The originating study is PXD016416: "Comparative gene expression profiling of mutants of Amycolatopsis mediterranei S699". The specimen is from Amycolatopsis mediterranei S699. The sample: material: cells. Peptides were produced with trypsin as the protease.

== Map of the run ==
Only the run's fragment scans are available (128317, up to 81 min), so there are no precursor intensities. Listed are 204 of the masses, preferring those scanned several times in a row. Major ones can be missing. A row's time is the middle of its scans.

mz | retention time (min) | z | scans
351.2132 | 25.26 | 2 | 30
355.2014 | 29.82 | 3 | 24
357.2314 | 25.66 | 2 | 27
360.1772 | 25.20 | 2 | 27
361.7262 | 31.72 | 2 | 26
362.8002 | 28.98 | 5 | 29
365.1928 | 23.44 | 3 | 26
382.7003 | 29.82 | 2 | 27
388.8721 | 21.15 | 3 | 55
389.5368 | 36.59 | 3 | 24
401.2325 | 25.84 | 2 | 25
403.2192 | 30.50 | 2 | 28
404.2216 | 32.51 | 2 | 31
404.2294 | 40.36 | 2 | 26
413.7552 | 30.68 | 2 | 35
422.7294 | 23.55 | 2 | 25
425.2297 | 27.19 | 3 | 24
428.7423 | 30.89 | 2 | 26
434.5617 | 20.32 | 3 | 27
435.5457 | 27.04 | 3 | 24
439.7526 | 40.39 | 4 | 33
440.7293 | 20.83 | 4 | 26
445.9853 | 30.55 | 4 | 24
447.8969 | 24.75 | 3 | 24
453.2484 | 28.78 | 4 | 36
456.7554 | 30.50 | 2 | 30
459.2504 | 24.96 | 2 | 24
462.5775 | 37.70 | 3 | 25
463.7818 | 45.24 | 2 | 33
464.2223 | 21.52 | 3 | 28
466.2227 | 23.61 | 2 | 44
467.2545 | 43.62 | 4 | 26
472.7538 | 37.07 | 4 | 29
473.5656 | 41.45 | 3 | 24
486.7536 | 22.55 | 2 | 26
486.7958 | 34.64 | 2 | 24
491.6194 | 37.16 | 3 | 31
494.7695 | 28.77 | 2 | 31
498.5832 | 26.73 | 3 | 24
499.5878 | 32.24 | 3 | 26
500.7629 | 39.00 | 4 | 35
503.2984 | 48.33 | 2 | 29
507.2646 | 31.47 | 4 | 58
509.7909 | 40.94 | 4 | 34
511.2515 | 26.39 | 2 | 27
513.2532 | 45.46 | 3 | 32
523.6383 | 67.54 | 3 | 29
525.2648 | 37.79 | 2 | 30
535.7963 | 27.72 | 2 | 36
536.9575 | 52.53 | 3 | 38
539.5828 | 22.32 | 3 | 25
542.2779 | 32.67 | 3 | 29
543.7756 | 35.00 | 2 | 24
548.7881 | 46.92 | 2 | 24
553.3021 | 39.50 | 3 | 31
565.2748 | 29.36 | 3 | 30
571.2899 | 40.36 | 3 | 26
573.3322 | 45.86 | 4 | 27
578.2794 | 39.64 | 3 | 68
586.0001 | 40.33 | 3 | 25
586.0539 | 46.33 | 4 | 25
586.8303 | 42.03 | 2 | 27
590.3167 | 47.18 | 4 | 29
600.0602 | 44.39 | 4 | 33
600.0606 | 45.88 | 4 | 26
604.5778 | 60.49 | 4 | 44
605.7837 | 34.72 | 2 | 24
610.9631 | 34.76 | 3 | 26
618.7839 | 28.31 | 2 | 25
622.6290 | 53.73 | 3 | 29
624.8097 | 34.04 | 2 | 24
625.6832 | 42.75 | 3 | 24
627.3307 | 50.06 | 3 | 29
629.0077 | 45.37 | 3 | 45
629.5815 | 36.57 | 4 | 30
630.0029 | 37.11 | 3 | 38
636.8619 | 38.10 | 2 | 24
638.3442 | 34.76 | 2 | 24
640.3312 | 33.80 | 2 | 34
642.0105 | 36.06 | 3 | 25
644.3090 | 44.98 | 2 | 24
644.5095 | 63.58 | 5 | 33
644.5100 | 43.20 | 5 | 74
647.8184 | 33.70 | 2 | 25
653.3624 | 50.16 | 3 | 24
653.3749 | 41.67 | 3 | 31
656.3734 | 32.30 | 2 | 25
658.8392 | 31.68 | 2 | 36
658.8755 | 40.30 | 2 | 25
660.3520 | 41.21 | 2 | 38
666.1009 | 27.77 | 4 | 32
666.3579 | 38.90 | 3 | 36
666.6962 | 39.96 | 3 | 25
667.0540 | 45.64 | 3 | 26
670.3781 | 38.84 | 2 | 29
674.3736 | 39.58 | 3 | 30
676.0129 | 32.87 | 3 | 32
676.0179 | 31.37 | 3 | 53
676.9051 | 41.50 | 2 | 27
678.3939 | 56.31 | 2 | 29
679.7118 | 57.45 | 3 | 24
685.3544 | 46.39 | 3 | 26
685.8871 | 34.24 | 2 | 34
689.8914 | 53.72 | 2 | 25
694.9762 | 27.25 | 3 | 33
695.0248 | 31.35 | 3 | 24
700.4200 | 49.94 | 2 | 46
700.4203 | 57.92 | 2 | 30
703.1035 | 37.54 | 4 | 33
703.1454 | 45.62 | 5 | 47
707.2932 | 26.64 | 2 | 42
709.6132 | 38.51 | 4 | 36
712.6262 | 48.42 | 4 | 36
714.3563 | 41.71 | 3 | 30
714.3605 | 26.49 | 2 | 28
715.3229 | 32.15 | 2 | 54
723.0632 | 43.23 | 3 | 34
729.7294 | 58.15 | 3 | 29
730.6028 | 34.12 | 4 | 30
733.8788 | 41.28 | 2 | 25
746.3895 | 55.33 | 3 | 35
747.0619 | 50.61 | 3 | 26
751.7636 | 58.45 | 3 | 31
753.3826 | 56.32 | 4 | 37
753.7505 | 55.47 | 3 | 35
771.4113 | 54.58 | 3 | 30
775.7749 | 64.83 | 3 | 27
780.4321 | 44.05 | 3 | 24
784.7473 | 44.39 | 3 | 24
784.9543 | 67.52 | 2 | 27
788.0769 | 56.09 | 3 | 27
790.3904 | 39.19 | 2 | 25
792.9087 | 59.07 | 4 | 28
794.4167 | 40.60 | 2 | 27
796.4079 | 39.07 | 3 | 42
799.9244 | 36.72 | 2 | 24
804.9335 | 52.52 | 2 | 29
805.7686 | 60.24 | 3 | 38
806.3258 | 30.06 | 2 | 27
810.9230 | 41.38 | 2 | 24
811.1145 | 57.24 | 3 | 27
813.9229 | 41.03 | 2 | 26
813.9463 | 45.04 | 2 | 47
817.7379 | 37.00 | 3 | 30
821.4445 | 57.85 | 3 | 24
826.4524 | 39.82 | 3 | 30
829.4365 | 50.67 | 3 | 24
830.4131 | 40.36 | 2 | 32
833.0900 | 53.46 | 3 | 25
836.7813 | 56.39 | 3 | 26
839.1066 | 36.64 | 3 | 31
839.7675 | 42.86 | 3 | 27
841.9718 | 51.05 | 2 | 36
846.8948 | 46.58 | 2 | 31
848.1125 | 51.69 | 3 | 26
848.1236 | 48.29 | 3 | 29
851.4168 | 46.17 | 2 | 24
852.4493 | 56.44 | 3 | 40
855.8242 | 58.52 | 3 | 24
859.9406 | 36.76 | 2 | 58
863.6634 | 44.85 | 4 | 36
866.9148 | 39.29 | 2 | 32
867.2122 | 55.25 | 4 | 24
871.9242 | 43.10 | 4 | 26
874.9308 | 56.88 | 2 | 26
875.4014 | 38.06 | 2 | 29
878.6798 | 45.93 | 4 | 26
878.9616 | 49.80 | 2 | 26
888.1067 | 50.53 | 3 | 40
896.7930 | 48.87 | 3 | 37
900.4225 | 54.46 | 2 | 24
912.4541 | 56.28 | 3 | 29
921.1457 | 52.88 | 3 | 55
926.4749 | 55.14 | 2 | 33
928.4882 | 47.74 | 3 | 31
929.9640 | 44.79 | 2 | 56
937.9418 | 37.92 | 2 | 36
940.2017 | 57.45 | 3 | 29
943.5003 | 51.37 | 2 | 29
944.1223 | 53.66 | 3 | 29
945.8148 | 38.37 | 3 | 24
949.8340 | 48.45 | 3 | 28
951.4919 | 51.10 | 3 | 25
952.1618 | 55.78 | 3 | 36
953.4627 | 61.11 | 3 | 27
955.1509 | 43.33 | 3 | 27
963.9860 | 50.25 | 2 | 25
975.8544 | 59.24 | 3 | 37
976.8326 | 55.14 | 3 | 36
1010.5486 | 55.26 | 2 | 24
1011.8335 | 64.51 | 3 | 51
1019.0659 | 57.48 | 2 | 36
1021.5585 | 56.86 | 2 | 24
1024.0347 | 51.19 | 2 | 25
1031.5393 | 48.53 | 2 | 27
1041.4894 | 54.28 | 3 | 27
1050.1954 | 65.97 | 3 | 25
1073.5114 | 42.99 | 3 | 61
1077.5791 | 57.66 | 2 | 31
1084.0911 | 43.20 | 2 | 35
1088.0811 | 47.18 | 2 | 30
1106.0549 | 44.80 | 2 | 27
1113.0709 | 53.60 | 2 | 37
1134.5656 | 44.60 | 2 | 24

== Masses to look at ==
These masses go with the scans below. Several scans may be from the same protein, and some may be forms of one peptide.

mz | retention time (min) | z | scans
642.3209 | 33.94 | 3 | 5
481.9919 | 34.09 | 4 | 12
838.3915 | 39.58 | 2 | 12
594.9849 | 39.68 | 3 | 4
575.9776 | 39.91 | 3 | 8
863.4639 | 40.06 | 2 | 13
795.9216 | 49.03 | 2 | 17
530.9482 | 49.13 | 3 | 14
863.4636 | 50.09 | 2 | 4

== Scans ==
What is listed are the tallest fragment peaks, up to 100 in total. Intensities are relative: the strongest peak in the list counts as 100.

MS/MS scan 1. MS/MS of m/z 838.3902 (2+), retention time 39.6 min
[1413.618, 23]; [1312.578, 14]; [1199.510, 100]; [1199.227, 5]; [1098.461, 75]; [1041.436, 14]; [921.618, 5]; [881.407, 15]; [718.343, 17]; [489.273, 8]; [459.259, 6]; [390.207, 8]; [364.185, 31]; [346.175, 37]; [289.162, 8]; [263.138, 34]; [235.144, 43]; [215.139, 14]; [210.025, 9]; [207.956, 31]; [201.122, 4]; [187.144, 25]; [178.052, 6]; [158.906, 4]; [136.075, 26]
Peak labels:
- y3, 289.162
- y4, 390.207
- y5, 489.273
- y7, 718.343
- y8, 881.407
- y9, 1041.436
- y10, 1098.461
- y11, 1199.510
- y12, 1312.578
- y13, 1413.618
- b2, 263.138
- b3, 364.185
- b3-H2O, 346.175
- b4-H2O, 459.259
- a2, 235.144
- internal TI-CO, 187.144
- internal VT, 201.122
- internal TI, 215.139
- immonium Y, 136.075
Likeliest peptide: YVTITGC(+57.02)YNDVTGGR [high, 99%]
Source protein: Methyltransferase (RAM_16485, A0A9R0NWE2)

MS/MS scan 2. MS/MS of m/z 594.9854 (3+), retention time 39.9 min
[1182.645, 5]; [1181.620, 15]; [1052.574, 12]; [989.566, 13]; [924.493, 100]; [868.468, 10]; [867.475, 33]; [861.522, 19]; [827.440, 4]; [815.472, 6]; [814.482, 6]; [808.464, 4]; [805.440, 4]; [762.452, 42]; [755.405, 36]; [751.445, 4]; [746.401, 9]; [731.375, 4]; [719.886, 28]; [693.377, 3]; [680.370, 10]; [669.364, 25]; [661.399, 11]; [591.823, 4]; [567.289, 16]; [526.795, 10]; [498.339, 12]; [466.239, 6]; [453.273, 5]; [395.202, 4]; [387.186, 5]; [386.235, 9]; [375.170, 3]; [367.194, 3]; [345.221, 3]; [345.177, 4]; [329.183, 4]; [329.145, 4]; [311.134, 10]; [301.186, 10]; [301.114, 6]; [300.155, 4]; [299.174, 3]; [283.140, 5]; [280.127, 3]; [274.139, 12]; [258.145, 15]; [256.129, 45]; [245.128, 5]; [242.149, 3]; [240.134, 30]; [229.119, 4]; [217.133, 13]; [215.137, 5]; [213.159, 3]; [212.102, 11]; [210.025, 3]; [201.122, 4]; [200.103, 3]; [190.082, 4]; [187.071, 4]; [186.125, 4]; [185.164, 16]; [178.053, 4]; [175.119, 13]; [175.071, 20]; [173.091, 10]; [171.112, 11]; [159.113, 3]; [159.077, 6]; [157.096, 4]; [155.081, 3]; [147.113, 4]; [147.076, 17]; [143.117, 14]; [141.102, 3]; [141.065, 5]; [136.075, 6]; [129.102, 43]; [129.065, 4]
Peak labels: no assignments
Likeliest peptide: not identified

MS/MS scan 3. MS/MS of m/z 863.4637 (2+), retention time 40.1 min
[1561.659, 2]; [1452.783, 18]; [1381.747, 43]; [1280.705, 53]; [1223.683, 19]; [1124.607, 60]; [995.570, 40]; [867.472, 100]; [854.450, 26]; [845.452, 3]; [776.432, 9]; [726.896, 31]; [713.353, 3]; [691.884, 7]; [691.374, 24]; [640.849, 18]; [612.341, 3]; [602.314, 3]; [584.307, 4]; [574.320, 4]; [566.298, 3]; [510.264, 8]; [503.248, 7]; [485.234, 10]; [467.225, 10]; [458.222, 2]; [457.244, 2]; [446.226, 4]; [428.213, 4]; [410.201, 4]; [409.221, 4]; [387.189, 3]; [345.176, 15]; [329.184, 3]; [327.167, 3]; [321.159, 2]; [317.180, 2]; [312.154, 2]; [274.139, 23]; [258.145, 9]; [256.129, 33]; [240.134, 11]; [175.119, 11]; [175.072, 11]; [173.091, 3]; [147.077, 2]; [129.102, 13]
Peak labels:
- y1, 175.119
- y3, 409.221
- y4, 510.264
- y7, 867.472
- y8, 995.570
- y9, 1124.607
- y10, 1223.683
- y10(2+), 612.341
- y11, 1280.705
- y11(2+), 640.849
- y12, 1381.747
- y12(2+), 691.374
- y13, 1452.783
- y13(2+), 726.896
- y14(2+), 776.432
- b2, 175.072
- b3, 274.139
- b4, 345.176
- b5, 446.226
- b6, 503.248
- b7, 602.314
- y2-NH3, 321.159
- b3-H2O, 256.129
- b4-H2O, 327.167
- b5-H2O, 428.213
- b6-H2O, 485.234
- b7-H2O, 584.307
- b8-H2O, 713.353
- a2, 147.077
- a4, 317.180
- a7, 574.320
- parent-H2O(2+), 854.450
- internal AT, 173.091
- internal EK-H2O, 240.134
- internal EK, 258.145
- internal VATG, 329.184
- internal TGVE, 387.189
Likeliest peptide: SSVATGVEKPFLTAYR [high, 99%]
Source protein: Methyltransferase (RAM_16485, A0A9R0NWE2)

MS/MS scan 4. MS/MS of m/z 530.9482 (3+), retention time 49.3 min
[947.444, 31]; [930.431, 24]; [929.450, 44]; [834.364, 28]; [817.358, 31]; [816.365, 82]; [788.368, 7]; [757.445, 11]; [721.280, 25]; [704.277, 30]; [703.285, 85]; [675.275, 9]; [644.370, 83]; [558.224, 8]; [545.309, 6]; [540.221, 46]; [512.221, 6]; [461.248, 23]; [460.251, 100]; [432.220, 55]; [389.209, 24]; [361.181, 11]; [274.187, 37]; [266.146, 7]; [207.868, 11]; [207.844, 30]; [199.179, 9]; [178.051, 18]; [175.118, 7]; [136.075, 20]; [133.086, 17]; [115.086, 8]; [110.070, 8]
Peak labels:
- y2, 274.187
- y3, 389.209
- y4, 460.251
- y5(2+), 266.146
- y6, 644.370
- y7, 757.445
- b5, 558.224
- b6, 721.280
- b7, 834.364
- b8, 947.444
- b5-H2O, 540.221
- b6-H2O, 703.285
- b7-H2O, 816.365
- b8-H2O, 929.450
- immonium H, 110.070
- immonium Y, 136.075
Likeliest peptide: EGSFHYLLIAADRV [high, 99%]
Source protein: Methyltransferase (RAM_16485, A0A9R0NWE2)

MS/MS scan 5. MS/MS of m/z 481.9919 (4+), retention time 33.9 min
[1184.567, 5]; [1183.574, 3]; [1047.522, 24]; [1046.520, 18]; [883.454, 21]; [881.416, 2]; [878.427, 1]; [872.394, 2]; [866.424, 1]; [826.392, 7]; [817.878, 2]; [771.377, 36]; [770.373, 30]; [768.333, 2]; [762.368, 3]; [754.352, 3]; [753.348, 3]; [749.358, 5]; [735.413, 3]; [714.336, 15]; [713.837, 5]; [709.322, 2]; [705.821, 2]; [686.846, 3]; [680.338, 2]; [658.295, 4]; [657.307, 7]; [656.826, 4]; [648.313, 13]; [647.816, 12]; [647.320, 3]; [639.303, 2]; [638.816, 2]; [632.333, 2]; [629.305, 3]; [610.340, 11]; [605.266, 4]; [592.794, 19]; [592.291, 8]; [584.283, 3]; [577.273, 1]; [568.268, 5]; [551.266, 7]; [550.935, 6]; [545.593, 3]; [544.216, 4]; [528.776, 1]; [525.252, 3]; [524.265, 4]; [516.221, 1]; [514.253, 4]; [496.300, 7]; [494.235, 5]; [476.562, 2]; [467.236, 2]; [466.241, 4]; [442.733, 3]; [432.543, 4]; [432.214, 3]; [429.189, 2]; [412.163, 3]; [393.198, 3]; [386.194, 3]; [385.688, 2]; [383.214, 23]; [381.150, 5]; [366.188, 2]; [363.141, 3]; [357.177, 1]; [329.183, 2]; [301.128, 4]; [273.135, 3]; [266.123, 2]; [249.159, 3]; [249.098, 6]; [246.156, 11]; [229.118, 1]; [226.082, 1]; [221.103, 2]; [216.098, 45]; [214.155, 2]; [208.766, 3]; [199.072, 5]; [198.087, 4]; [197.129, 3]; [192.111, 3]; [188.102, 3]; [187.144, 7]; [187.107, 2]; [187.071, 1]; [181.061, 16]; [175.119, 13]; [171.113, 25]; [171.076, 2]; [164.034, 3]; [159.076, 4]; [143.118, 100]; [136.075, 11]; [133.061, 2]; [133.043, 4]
Peak labels:
- y1, 175.119
- y2, 246.156
- y3, 383.214
- y3(2+), 192.111
- y4, 496.300
- y5, 610.340
- y6, 770.373
- y6(2+), 385.688
- y7, 883.454
- y8, 1046.520
- y9, 1183.574
- y9(2+), 592.291
- y11(2+), 713.837
- b2, 171.113
- b15(3+), 584.283
- y3-NH3, 366.188
- y6-NH3, 753.348
- y7-NH3, 866.424
- y10-NH3(2+), 647.816
- a2, 143.118
- internal VS, 187.107
- internal SQ-CO, 188.102
- internal SQ-H2O, 198.087
- internal SQ, 216.098
- internal ID, 229.118
- internal QH, 266.123
- internal HY-CO, 273.135
- internal HY, 301.128
- internal SQI, 329.183
- internal QID, 357.177
- internal DQH, 381.150
- internal QHY, 429.189
- internal IDQH, 494.235
- internal DQHY, 544.216
- immonium C(cam), 133.043
- immonium Y, 136.075
- y10-NH3(2+) iso1, 648.313
Likeliest peptide: AVSQIDQHYIC(+57.02)NIHAR [high, 99%]
Source protein: Methyltransferase (RAM_16485, A0A9R0NWE2)

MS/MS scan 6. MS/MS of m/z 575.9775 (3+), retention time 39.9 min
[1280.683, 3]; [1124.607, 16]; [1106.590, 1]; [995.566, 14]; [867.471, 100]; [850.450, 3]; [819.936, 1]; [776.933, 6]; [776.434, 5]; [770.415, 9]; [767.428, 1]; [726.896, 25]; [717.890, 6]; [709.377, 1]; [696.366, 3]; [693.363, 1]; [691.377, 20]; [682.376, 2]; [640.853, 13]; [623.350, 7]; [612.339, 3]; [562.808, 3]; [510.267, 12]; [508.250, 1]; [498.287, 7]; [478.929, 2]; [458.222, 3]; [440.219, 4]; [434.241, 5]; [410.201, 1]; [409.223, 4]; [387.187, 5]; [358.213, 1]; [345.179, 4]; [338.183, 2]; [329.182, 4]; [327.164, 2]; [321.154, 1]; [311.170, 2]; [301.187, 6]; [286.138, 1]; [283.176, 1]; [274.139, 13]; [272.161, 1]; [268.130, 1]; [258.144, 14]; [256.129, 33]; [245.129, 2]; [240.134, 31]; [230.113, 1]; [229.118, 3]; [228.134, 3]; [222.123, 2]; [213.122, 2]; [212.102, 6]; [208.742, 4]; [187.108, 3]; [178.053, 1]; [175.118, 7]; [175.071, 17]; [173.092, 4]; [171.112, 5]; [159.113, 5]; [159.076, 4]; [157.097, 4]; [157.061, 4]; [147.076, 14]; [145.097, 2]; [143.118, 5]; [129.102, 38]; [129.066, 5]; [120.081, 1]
The same neutral mass as scan 3, at another charge and at about the same time. Shared peaks include scan 3's y7, y8, y9, y10(2+), y11(2+), y12(2+), y13(2+) and y14(2+).
Peak labels:
- y1, 175.118
- y2, 338.183
- y3, 409.223
- y4, 510.267
- y5, 623.350
- y6, 770.415
- y7, 867.471
- y7(2+), 434.241
- y8, 995.566
- y8(2+), 498.287
- y9, 1124.607
- y9(2+), 562.808
- y10(2+), 612.339
- y11(2+), 640.853
- y12(2+), 691.377
- y13(2+), 726.896
- y14(2+), 776.434
- b2, 175.071
- b3, 274.139
- b4, 345.179
- y2-NH3, 321.154
- y7-NH3, 850.450
- y9-H2O, 1106.590
- y12-H2O(2+), 682.376
- y13-H2O(2+), 717.890
- y14-H2O(2+), 767.428
- b2-H2O, 157.061
- b3-H2O, 256.129
- b4-H2O, 327.164
- a2, 147.076
- internal GV-CO, 129.102
- internal VA-CO, 143.118
- internal AT-CO, 145.097
- internal GV, 157.097
- internal TG, 159.076
- internal SV-CO, 159.113
- internal VA, 171.112
- internal AT, 173.092
- internal SV, 187.108
- internal ATG-H2O, 212.102
- internal VE, 229.118
- internal ATG, 230.113
- internal EK-H2O, 240.134
- internal PF, 245.129
- internal EK, 258.144
- internal GVE-H2O, 268.130
- internal VAT, 272.161
- internal GVE, 286.138
- internal VATG, 329.182
- internal PFL, 358.213
- internal TGVE, 387.187
- internal PFLTAY, 693.363
- immonium F, 120.081
- y14(2+) iso1, 776.933
Likeliest peptide: SSVATGVEKPFLTAYR [high, 99%]
Source protein: Methyltransferase (RAM_16485, A0A9R0NWE2)

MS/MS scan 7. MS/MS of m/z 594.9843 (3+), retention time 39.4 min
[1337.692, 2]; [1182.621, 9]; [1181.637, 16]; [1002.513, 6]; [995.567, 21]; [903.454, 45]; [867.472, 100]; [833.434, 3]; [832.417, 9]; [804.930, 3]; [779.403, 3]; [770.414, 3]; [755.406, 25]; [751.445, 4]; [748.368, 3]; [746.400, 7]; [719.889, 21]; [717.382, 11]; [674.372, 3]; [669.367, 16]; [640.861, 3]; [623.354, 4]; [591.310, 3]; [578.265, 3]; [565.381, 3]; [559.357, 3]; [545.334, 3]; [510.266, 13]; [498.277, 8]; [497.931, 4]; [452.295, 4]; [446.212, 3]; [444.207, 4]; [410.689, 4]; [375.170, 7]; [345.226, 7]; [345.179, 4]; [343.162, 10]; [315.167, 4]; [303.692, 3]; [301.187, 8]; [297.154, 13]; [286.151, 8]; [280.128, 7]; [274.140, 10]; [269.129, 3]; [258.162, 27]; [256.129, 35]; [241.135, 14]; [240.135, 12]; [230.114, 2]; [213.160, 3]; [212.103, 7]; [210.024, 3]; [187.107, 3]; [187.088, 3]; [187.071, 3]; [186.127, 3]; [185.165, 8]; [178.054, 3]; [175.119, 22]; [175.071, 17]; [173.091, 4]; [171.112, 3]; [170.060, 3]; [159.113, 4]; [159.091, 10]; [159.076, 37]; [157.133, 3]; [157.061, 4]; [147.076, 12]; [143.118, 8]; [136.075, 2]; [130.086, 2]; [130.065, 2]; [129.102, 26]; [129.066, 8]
Relative to scan 3, this peptide measures about 57.02 Da heavier. The peaks in common include scan 3's b2, b3, b4, y1, y4, y7 and y8. Moved by the same mass, divided by the ion's charge: that scan's y9 to 1181.637, y10(2+) to 640.861, y11(2+) to 669.367, y12(2+) to 719.889, y13(2+) to 755.406.
Peak labels:
- y1, 175.119
- y4, 510.266
- y5, 623.354
- y6, 770.414
- y7, 867.472
- y8, 995.567
- y8(2+), 498.277
- y9, 1181.637
- y9(2+), 591.310
- y10(2+), 640.861
- y11(2+), 669.367
- y12(2+), 719.889
- y13(2+), 755.406
- b2, 175.071
- b3, 274.140
- b4, 345.179
- b15(2+), 804.930
- y13-H2O(2+), 746.400
- b2-H2O, 157.061
- b3-H2O, 256.129
- a2, 147.076
- internal VA-CO, 143.118
- internal TG, 159.076
- internal SV-CO, 159.113
- internal VA, 171.112
- internal AT, 173.091
- internal SV, 187.107
- internal ATG-H2O, 212.103
- internal ATG, 230.114
- internal E(+57.02)K-H2O, 297.154
- internal E(+57.02)K, 315.167
- internal GVE(+57.02), 343.162
- internal TGVE(+57.02), 444.207
- immonium Y, 136.075
Likeliest peptide: SSVATGVE(+57.02)KPFLTAYR [fairly high, 90%]
Source protein: Methyltransferase (RAM_16485, A0A9R0NWE2)

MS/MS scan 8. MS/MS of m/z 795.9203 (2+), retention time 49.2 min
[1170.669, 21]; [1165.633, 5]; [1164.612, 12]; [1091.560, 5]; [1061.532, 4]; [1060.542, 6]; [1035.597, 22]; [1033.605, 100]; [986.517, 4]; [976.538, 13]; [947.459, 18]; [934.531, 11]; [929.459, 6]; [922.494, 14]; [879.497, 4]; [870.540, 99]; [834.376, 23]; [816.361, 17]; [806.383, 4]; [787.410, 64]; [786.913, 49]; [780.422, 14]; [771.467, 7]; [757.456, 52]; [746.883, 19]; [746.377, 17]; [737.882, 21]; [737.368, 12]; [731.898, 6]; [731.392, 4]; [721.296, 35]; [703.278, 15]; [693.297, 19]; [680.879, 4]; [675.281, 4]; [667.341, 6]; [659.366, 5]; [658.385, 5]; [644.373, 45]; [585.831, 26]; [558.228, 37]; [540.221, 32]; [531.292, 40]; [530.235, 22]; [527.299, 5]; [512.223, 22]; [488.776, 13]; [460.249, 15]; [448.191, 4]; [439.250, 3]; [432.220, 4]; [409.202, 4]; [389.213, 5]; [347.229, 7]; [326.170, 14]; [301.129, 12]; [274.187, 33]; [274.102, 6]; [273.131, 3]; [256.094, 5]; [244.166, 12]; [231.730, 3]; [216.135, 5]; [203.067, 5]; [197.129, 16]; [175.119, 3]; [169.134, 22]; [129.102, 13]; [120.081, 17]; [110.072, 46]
The same neutral mass as scan 4, in a different charge state and at about the same time. Shared peaks include that scan's b6, b7, b8, y2, y3, y4, y6 and y7.
Peak labels:
- y2, 274.187
- y3, 389.213
- y4, 460.249
- y5, 531.292
- y6, 644.373
- y7, 757.456
- y8, 870.540
- y9, 1033.605
- y10, 1170.669
- y10(2+), 585.831
- y11(2+), 659.366
- y13(2+), 731.392
- b3, 274.102
- b5, 558.228
- b6, 721.296
- b7, 834.376
- b8, 947.459
- b9, 1060.542
- b13(2+), 737.368
- b3-H2O, 256.094
- b5-H2O, 540.221
- b6-H2O, 703.278
- b7-H2O, 816.361
- b8-H2O, 929.459
- a5, 530.235
- a6, 693.297
- a7, 806.383
- parent-H2O(2+), 786.913
- parent-NH3(2+), 787.410
- internal HY-CO, 273.131
- internal HY, 301.129
- internal HYLL, 527.299
- immonium H, 110.072
- immonium F, 120.081
- y13(2+) iso1, 731.898
Likeliest peptide: EGSFHYLLIAADRV [high, 99%]
Source protein: Methyltransferase (RAM_16485, A0A9R0NWE2)

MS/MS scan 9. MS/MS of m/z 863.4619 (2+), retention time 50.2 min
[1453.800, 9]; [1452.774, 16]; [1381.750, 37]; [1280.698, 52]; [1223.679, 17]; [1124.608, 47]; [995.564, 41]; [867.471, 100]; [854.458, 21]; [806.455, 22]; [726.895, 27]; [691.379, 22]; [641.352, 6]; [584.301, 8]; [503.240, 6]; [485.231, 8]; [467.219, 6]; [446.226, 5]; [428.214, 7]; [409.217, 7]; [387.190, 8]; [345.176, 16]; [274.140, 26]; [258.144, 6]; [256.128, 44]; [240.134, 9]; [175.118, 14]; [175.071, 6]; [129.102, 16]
Same neutral mass as scan 6, in a different charge state, but 10 min later. The peaks in common include that scan's b4, y1, y3, y7, y8, y9, y12(2+) and y13(2+).
Peak labels:
- y1, 175.118
- y3, 409.217
- y7, 867.471
- y8, 995.564
- y9, 1124.608
- y10, 1223.679
- y11, 1280.698
- y12, 1381.750
- y12(2+), 691.379
- y13, 1452.774
- y13(2+), 726.895
- b2, 175.071
- b3, 274.140
- b4, 345.176
- b5, 446.226
- b6, 503.240
- b3-H2O, 256.128
- b5-H2O, 428.214
- b6-H2O, 485.231
- b7-H2O, 584.301
- parent-H2O(2+), 854.458
- internal EK-H2O, 240.134
- internal EK, 258.144
- internal TGVE, 387.190
Likeliest peptide: SSVATGVEKPFLTAYR [high, 99%]
Source protein: Methyltransferase (RAM_16485, A0A9R0NWE2)

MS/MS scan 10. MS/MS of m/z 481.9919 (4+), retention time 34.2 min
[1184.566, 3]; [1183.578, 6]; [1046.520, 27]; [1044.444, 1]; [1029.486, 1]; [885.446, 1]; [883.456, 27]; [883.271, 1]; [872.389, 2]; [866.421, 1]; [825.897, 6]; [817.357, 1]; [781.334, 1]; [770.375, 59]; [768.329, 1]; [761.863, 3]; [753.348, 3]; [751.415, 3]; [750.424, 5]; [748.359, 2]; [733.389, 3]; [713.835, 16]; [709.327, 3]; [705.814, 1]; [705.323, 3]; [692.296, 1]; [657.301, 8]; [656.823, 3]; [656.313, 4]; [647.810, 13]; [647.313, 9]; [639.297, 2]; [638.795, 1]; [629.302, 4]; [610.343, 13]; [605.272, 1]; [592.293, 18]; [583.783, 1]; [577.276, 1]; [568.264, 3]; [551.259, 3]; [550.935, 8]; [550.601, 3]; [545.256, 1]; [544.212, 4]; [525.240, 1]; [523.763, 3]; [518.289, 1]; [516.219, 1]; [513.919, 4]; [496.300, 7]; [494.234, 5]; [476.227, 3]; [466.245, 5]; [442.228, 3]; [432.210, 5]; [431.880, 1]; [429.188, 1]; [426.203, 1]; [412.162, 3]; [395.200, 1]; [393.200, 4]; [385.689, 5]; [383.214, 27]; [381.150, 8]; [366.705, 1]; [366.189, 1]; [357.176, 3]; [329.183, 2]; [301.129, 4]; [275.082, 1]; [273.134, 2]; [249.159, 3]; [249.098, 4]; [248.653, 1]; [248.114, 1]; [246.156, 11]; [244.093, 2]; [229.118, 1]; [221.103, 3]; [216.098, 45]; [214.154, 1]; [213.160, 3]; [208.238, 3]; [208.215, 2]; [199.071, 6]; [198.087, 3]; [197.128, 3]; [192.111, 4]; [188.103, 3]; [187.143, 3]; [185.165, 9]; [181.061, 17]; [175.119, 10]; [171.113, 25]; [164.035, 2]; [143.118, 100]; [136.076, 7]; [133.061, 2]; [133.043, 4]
Same precursor as scan 5 and at about the same time. The peaks in common include scan 5's y5, y6, y6(2+), y7, y8, y9, y9(2+) and y11(2+).
Peak labels:
- y1, 175.119
- y2, 246.156
- y3, 383.214
- y3(2+), 192.111
- y4, 496.300
- y4(2+), 248.653
- y5, 610.343
- y6, 770.375
- y6(2+), 385.689
- y7, 883.456
- y7(2+), 442.228
- y8, 1046.520
- y8(2+), 523.763
- y9, 1183.578
- y9(2+), 592.293
- y9(3+), 395.200
- y11(2+), 713.835
- y11(3+), 476.227
- y12(3+), 513.919
- b2, 171.113
- y3-NH3, 366.189
- y6-NH3, 753.348
- y7-NH3, 866.421
- y8-NH3, 1029.486
- y9-NH3(2+), 583.783
- y10-NH3(2+), 647.810
- y11-NH3(2+), 705.323
- y12-NH3(2+), 761.863
- y13-NH3(2+), 825.897
- a2, 143.118
- internal SQ-CO, 188.103
- internal SQ-H2O, 198.087
- internal SQ, 216.098
- internal ID, 229.118
- internal DQ, 244.093
- internal HY-CO, 273.134
- internal C(+57.02)N, 275.082
- internal HY, 301.129
- internal SQI, 329.183
- internal QID, 357.176
- internal DQH, 381.150
- internal QHY, 429.188
- internal IDQH, 494.234
- internal DQHY, 544.212
- immonium C(cam), 133.043
- immonium Y, 136.076
Likeliest peptide: AVSQIDQHYIC(+57.02)NIHAR [high, 99%]
Source protein: Methyltransferase (RAM_16485, A0A9R0NWE2)

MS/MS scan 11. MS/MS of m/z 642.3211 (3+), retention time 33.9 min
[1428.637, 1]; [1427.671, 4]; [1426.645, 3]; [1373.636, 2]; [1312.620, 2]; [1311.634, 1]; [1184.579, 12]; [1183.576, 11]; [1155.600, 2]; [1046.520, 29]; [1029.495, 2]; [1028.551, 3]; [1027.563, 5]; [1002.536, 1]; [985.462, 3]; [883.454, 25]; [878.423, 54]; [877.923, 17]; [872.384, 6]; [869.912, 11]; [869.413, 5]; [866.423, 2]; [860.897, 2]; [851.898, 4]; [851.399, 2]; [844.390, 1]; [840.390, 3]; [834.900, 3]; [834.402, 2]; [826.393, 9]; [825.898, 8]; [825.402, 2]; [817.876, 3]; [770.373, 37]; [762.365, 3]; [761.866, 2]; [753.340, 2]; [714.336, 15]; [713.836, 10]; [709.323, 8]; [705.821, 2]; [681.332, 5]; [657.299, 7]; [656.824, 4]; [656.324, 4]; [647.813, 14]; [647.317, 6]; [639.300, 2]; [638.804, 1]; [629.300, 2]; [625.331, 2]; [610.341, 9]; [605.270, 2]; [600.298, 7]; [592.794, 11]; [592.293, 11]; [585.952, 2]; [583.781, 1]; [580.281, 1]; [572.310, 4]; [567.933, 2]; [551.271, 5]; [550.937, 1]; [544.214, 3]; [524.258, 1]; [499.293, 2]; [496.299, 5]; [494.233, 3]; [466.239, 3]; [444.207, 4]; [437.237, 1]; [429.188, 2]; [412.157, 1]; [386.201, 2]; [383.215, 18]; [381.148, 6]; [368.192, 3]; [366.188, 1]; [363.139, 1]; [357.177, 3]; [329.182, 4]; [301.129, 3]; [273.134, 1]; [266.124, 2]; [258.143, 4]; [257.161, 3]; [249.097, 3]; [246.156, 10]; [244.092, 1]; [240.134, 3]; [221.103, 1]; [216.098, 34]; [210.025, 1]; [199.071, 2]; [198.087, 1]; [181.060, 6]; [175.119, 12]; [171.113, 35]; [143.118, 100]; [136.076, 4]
Same neutral mass as scan 5, at another charge and at about the same time. Recurring here: that scan's y4, y5, y6, y7, y8, y9, y9(2+) and y11(2+).
Peak labels:
- y1, 175.119
- y2, 246.156
- y3, 383.215
- y4, 496.299
- y5, 610.341
- y6, 770.373
- y7, 883.454
- y8, 1046.520
- y9, 1183.576
- y9(2+), 592.293
- y10, 1311.634
- y10(2+), 656.324
- y11(2+), 713.836
- y13(2+), 834.402
- y14(2+), 877.923
- b2, 171.113
- b3, 258.143
- b4, 386.201
- y3-NH3, 366.188
- y6-NH3, 753.340
- y7-NH3, 866.423
- y8-NH3, 1029.495
- y9-NH3(2+), 583.781
- y10-NH3(2+), 647.813
- y12-NH3(2+), 761.866
- y13-H2O(2+), 825.402
- y13-NH3(2+), 825.898
- y14-NH3(2+), 869.413
- b3-H2O, 240.134
- b4-H2O, 368.192
- a2, 143.118
- internal SQ-H2O, 198.087
- internal SQ, 216.098
- internal DQ, 244.092
- internal QH, 266.124
- internal HY-CO, 273.134
- internal HY, 301.129
- internal SQI, 329.182
- internal QID, 357.177
- internal DQH, 381.148
- internal QHY, 429.188
- internal SQID, 444.207
- internal IDQH, 494.233
- internal DQHY, 544.214
- immonium Y, 136.076
- y9(2+) iso1, 592.794
- y10(2+) iso1, 656.824
- y11(2+) iso1, 714.336
- y12-NH3(2+) iso1, 762.365
- y13-NH3(2+) iso1, 826.393
- y13(2+) iso1, 834.900
- y14-NH3(2+) iso1, 869.912
- y9 iso1, 1184.579
Likeliest peptide: AVSQIDQHYIC(+57.02)NIHAR [high, 99%]
Source protein: Methyltransferase (RAM_16485, A0A9R0NWE2)

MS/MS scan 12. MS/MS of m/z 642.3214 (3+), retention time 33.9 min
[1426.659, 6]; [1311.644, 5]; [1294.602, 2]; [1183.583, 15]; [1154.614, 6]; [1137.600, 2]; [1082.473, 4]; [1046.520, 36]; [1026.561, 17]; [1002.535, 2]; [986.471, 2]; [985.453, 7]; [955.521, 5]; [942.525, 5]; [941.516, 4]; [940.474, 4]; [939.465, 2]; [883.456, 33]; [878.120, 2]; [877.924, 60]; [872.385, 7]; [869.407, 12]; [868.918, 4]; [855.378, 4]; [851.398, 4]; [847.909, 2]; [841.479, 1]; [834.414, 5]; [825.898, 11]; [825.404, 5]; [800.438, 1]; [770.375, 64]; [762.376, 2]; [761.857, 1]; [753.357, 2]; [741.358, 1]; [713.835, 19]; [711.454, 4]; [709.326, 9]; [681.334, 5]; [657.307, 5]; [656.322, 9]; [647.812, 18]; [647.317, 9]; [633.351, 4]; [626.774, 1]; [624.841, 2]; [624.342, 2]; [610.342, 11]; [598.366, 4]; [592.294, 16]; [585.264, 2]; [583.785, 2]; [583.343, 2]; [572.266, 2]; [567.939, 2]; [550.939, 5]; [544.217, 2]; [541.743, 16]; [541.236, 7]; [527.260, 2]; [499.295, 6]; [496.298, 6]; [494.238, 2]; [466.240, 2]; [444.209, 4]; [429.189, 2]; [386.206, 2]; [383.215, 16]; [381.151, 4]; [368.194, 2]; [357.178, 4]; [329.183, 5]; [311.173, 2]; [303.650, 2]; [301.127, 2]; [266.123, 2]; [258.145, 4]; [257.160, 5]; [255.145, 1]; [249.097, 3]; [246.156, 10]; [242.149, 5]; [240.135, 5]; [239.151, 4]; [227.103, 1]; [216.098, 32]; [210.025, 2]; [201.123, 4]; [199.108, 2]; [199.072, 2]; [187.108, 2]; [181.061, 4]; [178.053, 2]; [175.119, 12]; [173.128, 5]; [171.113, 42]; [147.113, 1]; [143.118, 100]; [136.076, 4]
The same precursor as scan 11 and at about the same time. Shared peaks include scan 11's y8, y9, y9(2+), y10, y10(2+), y11(2+), y13(2+) and y14(2+).
Peak labels:
- y1, 175.119
- y2, 246.156
- y3, 383.215
- y4, 496.298
- y5, 610.342
- y6, 770.375
- y7, 883.456
- y8, 1046.520
- y9, 1183.583
- y9(2+), 592.294
- y10, 1311.644
- y10(2+), 656.322
- y11, 1426.659
- y11(2+), 713.835
- y13(2+), 834.414
- y14(2+), 877.924
- b2, 171.113
- b3, 258.145
- b4, 386.206
- b5, 499.295
- y6-NH3, 753.357
- y9-NH3(2+), 583.785
- y10-NH3, 1294.602
- y10-NH3(2+), 647.812
- y12-NH3(2+), 761.857
- y13-H2O(2+), 825.404
- y13-NH3(2+), 825.898
- y14-H2O(2+), 868.918
- y14-NH3(2+), 869.407
- b3-H2O, 240.135
- b4-H2O, 368.194
- a2, 143.118
- internal VS, 187.108
- internal SQ, 216.098
- internal QI, 242.149
- internal QH, 266.123
- internal HY, 301.127
- internal SQI-H2O, 311.173
- internal SQI, 329.183
- internal QID, 357.178
- internal DQH, 381.151
- internal QHY, 429.189
- internal SQID, 444.209
- internal IDQH, 494.238
- internal DQHY, 544.217
- immonium Y, 136.076
Likeliest peptide: AVSQIDQHYIC(+57.02)NIHAR [high, 99%]
Source protein: Methyltransferase (RAM_16485, A0A9R0NWE2)

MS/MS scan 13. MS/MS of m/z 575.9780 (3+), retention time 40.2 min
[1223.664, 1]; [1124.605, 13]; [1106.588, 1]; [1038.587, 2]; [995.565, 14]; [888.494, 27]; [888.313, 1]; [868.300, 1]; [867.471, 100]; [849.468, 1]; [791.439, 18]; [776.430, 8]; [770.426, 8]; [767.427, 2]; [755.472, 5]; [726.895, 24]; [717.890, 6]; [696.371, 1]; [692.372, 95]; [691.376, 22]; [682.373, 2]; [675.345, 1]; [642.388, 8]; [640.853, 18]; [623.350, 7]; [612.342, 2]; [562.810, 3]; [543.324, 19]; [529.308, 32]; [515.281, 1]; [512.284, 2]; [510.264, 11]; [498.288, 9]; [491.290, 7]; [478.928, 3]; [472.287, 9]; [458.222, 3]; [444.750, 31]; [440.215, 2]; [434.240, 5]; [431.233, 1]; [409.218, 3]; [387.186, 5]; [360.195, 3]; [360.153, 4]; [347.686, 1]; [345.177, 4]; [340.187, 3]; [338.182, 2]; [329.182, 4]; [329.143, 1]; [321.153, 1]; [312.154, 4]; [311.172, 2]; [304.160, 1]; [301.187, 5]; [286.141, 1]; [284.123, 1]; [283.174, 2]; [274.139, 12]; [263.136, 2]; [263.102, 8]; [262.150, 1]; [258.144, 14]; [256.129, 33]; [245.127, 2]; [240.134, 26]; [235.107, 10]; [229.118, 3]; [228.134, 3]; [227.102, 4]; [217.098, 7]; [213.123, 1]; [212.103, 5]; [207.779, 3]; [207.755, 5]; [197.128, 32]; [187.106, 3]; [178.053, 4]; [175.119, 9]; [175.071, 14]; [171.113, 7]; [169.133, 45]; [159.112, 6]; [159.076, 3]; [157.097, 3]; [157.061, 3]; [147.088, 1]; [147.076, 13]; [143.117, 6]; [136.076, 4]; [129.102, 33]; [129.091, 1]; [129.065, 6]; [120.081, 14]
Same neutral mass as scan 3, in a different charge state and at about the same time. The peaks in common include that scan's y7, y8, y9, y10(2+), y11(2+), y12(2+), y13(2+) and y14(2+).
Peak labels:
- y1, 175.119
- y2, 338.182
- y3, 409.218
- y4, 510.264
- y5, 623.350
- y6, 770.426
- y7, 867.471
- y7(2+), 434.240
- y8, 995.565
- y8(2+), 498.288
- y9, 1124.605
- y9(2+), 562.810
- y10(2+), 612.342
- y11(2+), 640.853
- y12(2+), 691.376
- y13(2+), 726.895
- y14(2+), 776.430
- b2, 175.071
- b3, 274.139
- b4, 345.177
- y2-NH3, 321.153
- y7-H2O, 849.468
- y9-H2O, 1106.588
- y12-H2O(2+), 682.373
- y13-H2O(2+), 717.890
- y14-H2O(2+), 767.427
- b2-H2O, 157.061
- b3-H2O, 256.129
- a2, 147.076
- internal SVA-H2O, 240.134
- internal SVA, 258.144
- internal GVE, 286.141
- internal VATG, 329.182
- internal TGVE, 387.186
- immonium F, 120.081
- immonium Y, 136.076
Likeliest peptide: SSVATGVEKPFLTAYR [high, 99%]
Source protein: Methyltransferase (RAM_16485, A0A9R0NWE2)
Probably co-isolated: FDPVYGPISR [z=2] - y2 262.150, b2 263.102, b3 360.153, y4 472.287, y5 529.308, y6 692.372, y7 791.439, y8 888.494

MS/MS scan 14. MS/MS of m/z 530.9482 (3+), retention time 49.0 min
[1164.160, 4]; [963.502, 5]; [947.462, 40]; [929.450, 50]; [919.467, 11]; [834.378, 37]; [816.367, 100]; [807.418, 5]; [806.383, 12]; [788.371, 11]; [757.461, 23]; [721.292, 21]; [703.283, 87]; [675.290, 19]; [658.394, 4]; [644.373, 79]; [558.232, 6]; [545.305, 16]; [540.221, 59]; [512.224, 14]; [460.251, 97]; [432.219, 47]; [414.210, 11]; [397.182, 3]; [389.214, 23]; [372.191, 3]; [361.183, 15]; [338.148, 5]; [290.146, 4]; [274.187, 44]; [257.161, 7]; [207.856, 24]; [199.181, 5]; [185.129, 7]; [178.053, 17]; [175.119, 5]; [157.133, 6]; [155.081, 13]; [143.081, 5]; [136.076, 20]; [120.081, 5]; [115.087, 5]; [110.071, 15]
The same precursor as scan 4 and at about the same time. The peaks in common include scan 4's b6, b7, b8, y2, y3, y4, y6 and y7.
Peak labels:
- y2, 274.187
- y3, 389.214
- y4, 460.251
- y6, 644.373
- y7, 757.461
- b5, 558.232
- b6, 721.292
- b7, 834.378
- b8, 947.462
- y2-NH3, 257.161
- y3-NH3, 372.191
- b5-H2O, 540.221
- b6-H2O, 703.283
- b7-H2O, 816.367
- b8-H2O, 929.450
- a7, 806.383
- a8, 919.467
- internal AA-CO, 115.087
- internal AA, 143.081
- internal IA-CO, 157.133
- internal IA, 185.129
- internal HYL, 414.210
- immonium H, 110.071
- immonium F, 120.081
- immonium Y, 136.076
Likeliest peptide: EGSFHYLLIAADRV [high, 99%]
Source protein: Methyltransferase (RAM_16485, A0A9R0NWE2)

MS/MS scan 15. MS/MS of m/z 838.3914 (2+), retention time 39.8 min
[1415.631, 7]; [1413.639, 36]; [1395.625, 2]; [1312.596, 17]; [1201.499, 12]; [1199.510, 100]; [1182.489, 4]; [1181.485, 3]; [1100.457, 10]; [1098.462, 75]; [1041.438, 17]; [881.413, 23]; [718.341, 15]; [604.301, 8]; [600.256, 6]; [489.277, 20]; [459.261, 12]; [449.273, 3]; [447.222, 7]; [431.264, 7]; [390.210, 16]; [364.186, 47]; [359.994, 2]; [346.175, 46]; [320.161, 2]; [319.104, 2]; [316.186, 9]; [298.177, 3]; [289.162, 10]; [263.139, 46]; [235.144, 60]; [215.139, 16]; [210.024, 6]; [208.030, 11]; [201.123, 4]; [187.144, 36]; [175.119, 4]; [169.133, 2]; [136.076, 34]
The same precursor as scan 1 and at about the same time. Recurring here: scan 1's y5, y7, y8, y9, y10, y11, y12 and y13.
Peak labels:
- y1, 175.119
- y3, 289.162
- y4, 390.210
- y5, 489.277
- y6, 604.301
- y7, 718.341
- y8, 881.413
- y9, 1041.438
- y10, 1098.462
- y11, 1199.510
- y11(2+), 600.256
- y12, 1312.596
- y13, 1413.639
- b2, 263.139
- b3, 364.186
- y11-H2O, 1181.485
- y11-NH3, 1182.489
- y13-H2O, 1395.625
- b3-H2O, 346.175
- b4-H2O, 459.261
- a2, 235.144
- internal TI-CO, 187.144
- internal VT, 201.123
- internal TI, 215.139
- internal TIT-H2O, 298.177
- internal TIT, 316.186
- internal TGC(+57.02), 319.104
- immonium Y, 136.076
Likeliest peptide: YVTITGC(+57.02)YNDVTGGR [high, 99%]
Source protein: Methyltransferase (RAM_16485, A0A9R0NWE2)

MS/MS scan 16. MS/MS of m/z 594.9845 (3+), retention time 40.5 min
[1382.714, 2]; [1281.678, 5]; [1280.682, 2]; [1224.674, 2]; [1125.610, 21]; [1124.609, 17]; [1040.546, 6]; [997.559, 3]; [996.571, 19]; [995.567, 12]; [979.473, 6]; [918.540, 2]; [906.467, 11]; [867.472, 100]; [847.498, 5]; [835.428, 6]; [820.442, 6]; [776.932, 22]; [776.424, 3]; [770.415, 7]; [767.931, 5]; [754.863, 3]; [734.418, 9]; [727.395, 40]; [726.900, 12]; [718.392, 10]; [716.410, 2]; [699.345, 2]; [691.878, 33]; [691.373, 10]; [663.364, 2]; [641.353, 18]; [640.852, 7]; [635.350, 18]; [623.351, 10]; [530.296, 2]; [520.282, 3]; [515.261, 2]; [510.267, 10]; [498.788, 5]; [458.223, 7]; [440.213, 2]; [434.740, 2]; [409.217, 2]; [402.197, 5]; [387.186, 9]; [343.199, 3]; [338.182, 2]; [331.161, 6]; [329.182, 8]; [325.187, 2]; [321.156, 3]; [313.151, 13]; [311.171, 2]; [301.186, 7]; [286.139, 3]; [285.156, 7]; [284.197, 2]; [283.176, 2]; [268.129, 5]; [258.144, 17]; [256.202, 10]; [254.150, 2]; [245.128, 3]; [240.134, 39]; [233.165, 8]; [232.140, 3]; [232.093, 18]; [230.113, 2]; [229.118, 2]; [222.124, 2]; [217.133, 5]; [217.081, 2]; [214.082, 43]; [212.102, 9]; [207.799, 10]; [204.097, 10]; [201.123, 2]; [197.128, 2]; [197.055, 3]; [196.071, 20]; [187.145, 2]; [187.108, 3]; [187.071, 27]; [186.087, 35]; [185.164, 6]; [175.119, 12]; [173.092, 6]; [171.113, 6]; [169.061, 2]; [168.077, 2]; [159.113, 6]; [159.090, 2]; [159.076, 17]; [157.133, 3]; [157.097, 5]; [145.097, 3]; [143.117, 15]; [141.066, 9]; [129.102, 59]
Same precursor as scan 7. A modification may sit on another residue here, which would move the fragments between the two sites. Recurring here: that scan's y1, y4, y5, y6, y7 and y8.
Peak labels:
- y1, 175.119
- y2, 338.182
- y3, 409.217
- y4, 510.267
- y5, 623.351
- y6, 770.415
- y7, 867.472
- y8, 995.567
- y9, 1124.609
- y11(2+), 640.852
- y12(2+), 691.373
- y13(2+), 726.900
- y14(2+), 776.424
- b2, 232.093
- b3, 331.161
- b4, 402.197
- y2-NH3, 321.156
- b2-H2O, 214.082
- b3-H2O, 313.151
- a2, 204.097
- internal ATG-H2O, 212.102
- internal ATG, 230.113
- internal SVA-H2O, 240.134
- internal SVA, 258.144
- internal GVE-H2O, 268.129
- internal GVE, 286.139
- internal VATG, 329.182
- internal TGVE, 387.186
- internal PFLTA, 530.296
- y9 iso1, 1125.610
Likeliest peptide: (+57.02)-SSVATGVEKPFLTAYR [medium, 75%]
Source protein: Methyltransferase (RAM_16485, A0A9R0NWE2), if the peptide is right

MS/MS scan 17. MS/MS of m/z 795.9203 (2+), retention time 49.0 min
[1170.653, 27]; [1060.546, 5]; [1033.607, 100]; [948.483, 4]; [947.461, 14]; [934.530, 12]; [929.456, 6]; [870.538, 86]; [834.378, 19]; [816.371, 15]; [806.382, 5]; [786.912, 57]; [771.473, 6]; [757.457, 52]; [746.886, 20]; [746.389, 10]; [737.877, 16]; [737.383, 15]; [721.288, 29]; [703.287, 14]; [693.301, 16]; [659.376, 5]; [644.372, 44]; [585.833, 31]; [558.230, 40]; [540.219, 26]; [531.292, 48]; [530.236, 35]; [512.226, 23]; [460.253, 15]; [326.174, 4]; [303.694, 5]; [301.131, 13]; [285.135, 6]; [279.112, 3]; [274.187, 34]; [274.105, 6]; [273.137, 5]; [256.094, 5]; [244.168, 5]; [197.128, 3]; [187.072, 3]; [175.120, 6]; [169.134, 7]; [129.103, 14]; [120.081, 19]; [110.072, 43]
The same precursor as scan 8 and at about the same time. Shared peaks include scan 8's y5, y6, y7, y8, y9, y10, y10(2+) and y11(2+).
Peak labels:
- y2, 274.187
- y4, 460.253
- y5, 531.292
- y6, 644.372
- y7, 757.457
- y8, 870.538
- y9, 1033.607
- y10, 1170.653
- y10(2+), 585.833
- y11(2+), 659.376
- b2, 187.072
- b3, 274.105
- b5, 558.230
- b6, 721.288
- b7, 834.378
- b8, 947.461
- b9, 1060.546
- b13(2+), 737.383
- b3-H2O, 256.094
- b5-H2O, 540.219
- b6-H2O, 703.287
- b7-H2O, 816.371
- b8-H2O, 929.456
- a5, 530.236
- a6, 693.301
- a7, 806.382
- parent-H2O(2+), 786.912
- internal HY-CO, 273.137
- internal FH, 285.135
- internal HY, 301.131
- immonium H, 110.072
- immonium F, 120.081
Likeliest peptide: EGSFHYLLIAADRV [high, 99%]
Source protein: Methyltransferase (RAM_16485, A0A9R0NWE2)

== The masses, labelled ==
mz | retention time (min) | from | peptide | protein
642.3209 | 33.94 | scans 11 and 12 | AVSQIDQHYIC(+57.02)NIHAR | Methyltransferase (A0A9R0NWE2)
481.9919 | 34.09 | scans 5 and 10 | AVSQIDQHYIC(+57.02)NIHAR | Methyltransferase (A0A9R0NWE2)
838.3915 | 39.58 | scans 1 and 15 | YVTITGC(+57.02)YNDVTGGR | Methyltransferase (A0A9R0NWE2)
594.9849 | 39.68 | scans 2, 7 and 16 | SSVATGVE(+57.02)KPFLTAYR | Methyltransferase (A0A9R0NWE2)
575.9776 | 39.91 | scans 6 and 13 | SSVATGVEKPFLTAYR | Methyltransferase (A0A9R0NWE2)
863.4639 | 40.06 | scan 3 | SSVATGVEKPFLTAYR | Methyltransferase (A0A9R0NWE2)
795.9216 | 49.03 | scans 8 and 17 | EGSFHYLLIAADRV | Methyltransferase (A0A9R0NWE2)
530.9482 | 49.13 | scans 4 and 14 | EGSFHYLLIAADRV | Methyltransferase (A0A9R0NWE2)
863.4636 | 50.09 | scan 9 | SSVATGVEKPFLTAYR | Methyltransferase (A0A9R0NWE2)

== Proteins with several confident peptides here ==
- Scans 1, 3, 4, 5, 6, 7, 8, 9, 10, 11, 12, 13, 14, 15 and 17: 4 peptides of Methyltransferase (RAM_16485, A0A9R0NWE2). These scans cover residues 188-202, 205-220 and 254-283 of its 283 residues. Scan 16 may belong here too.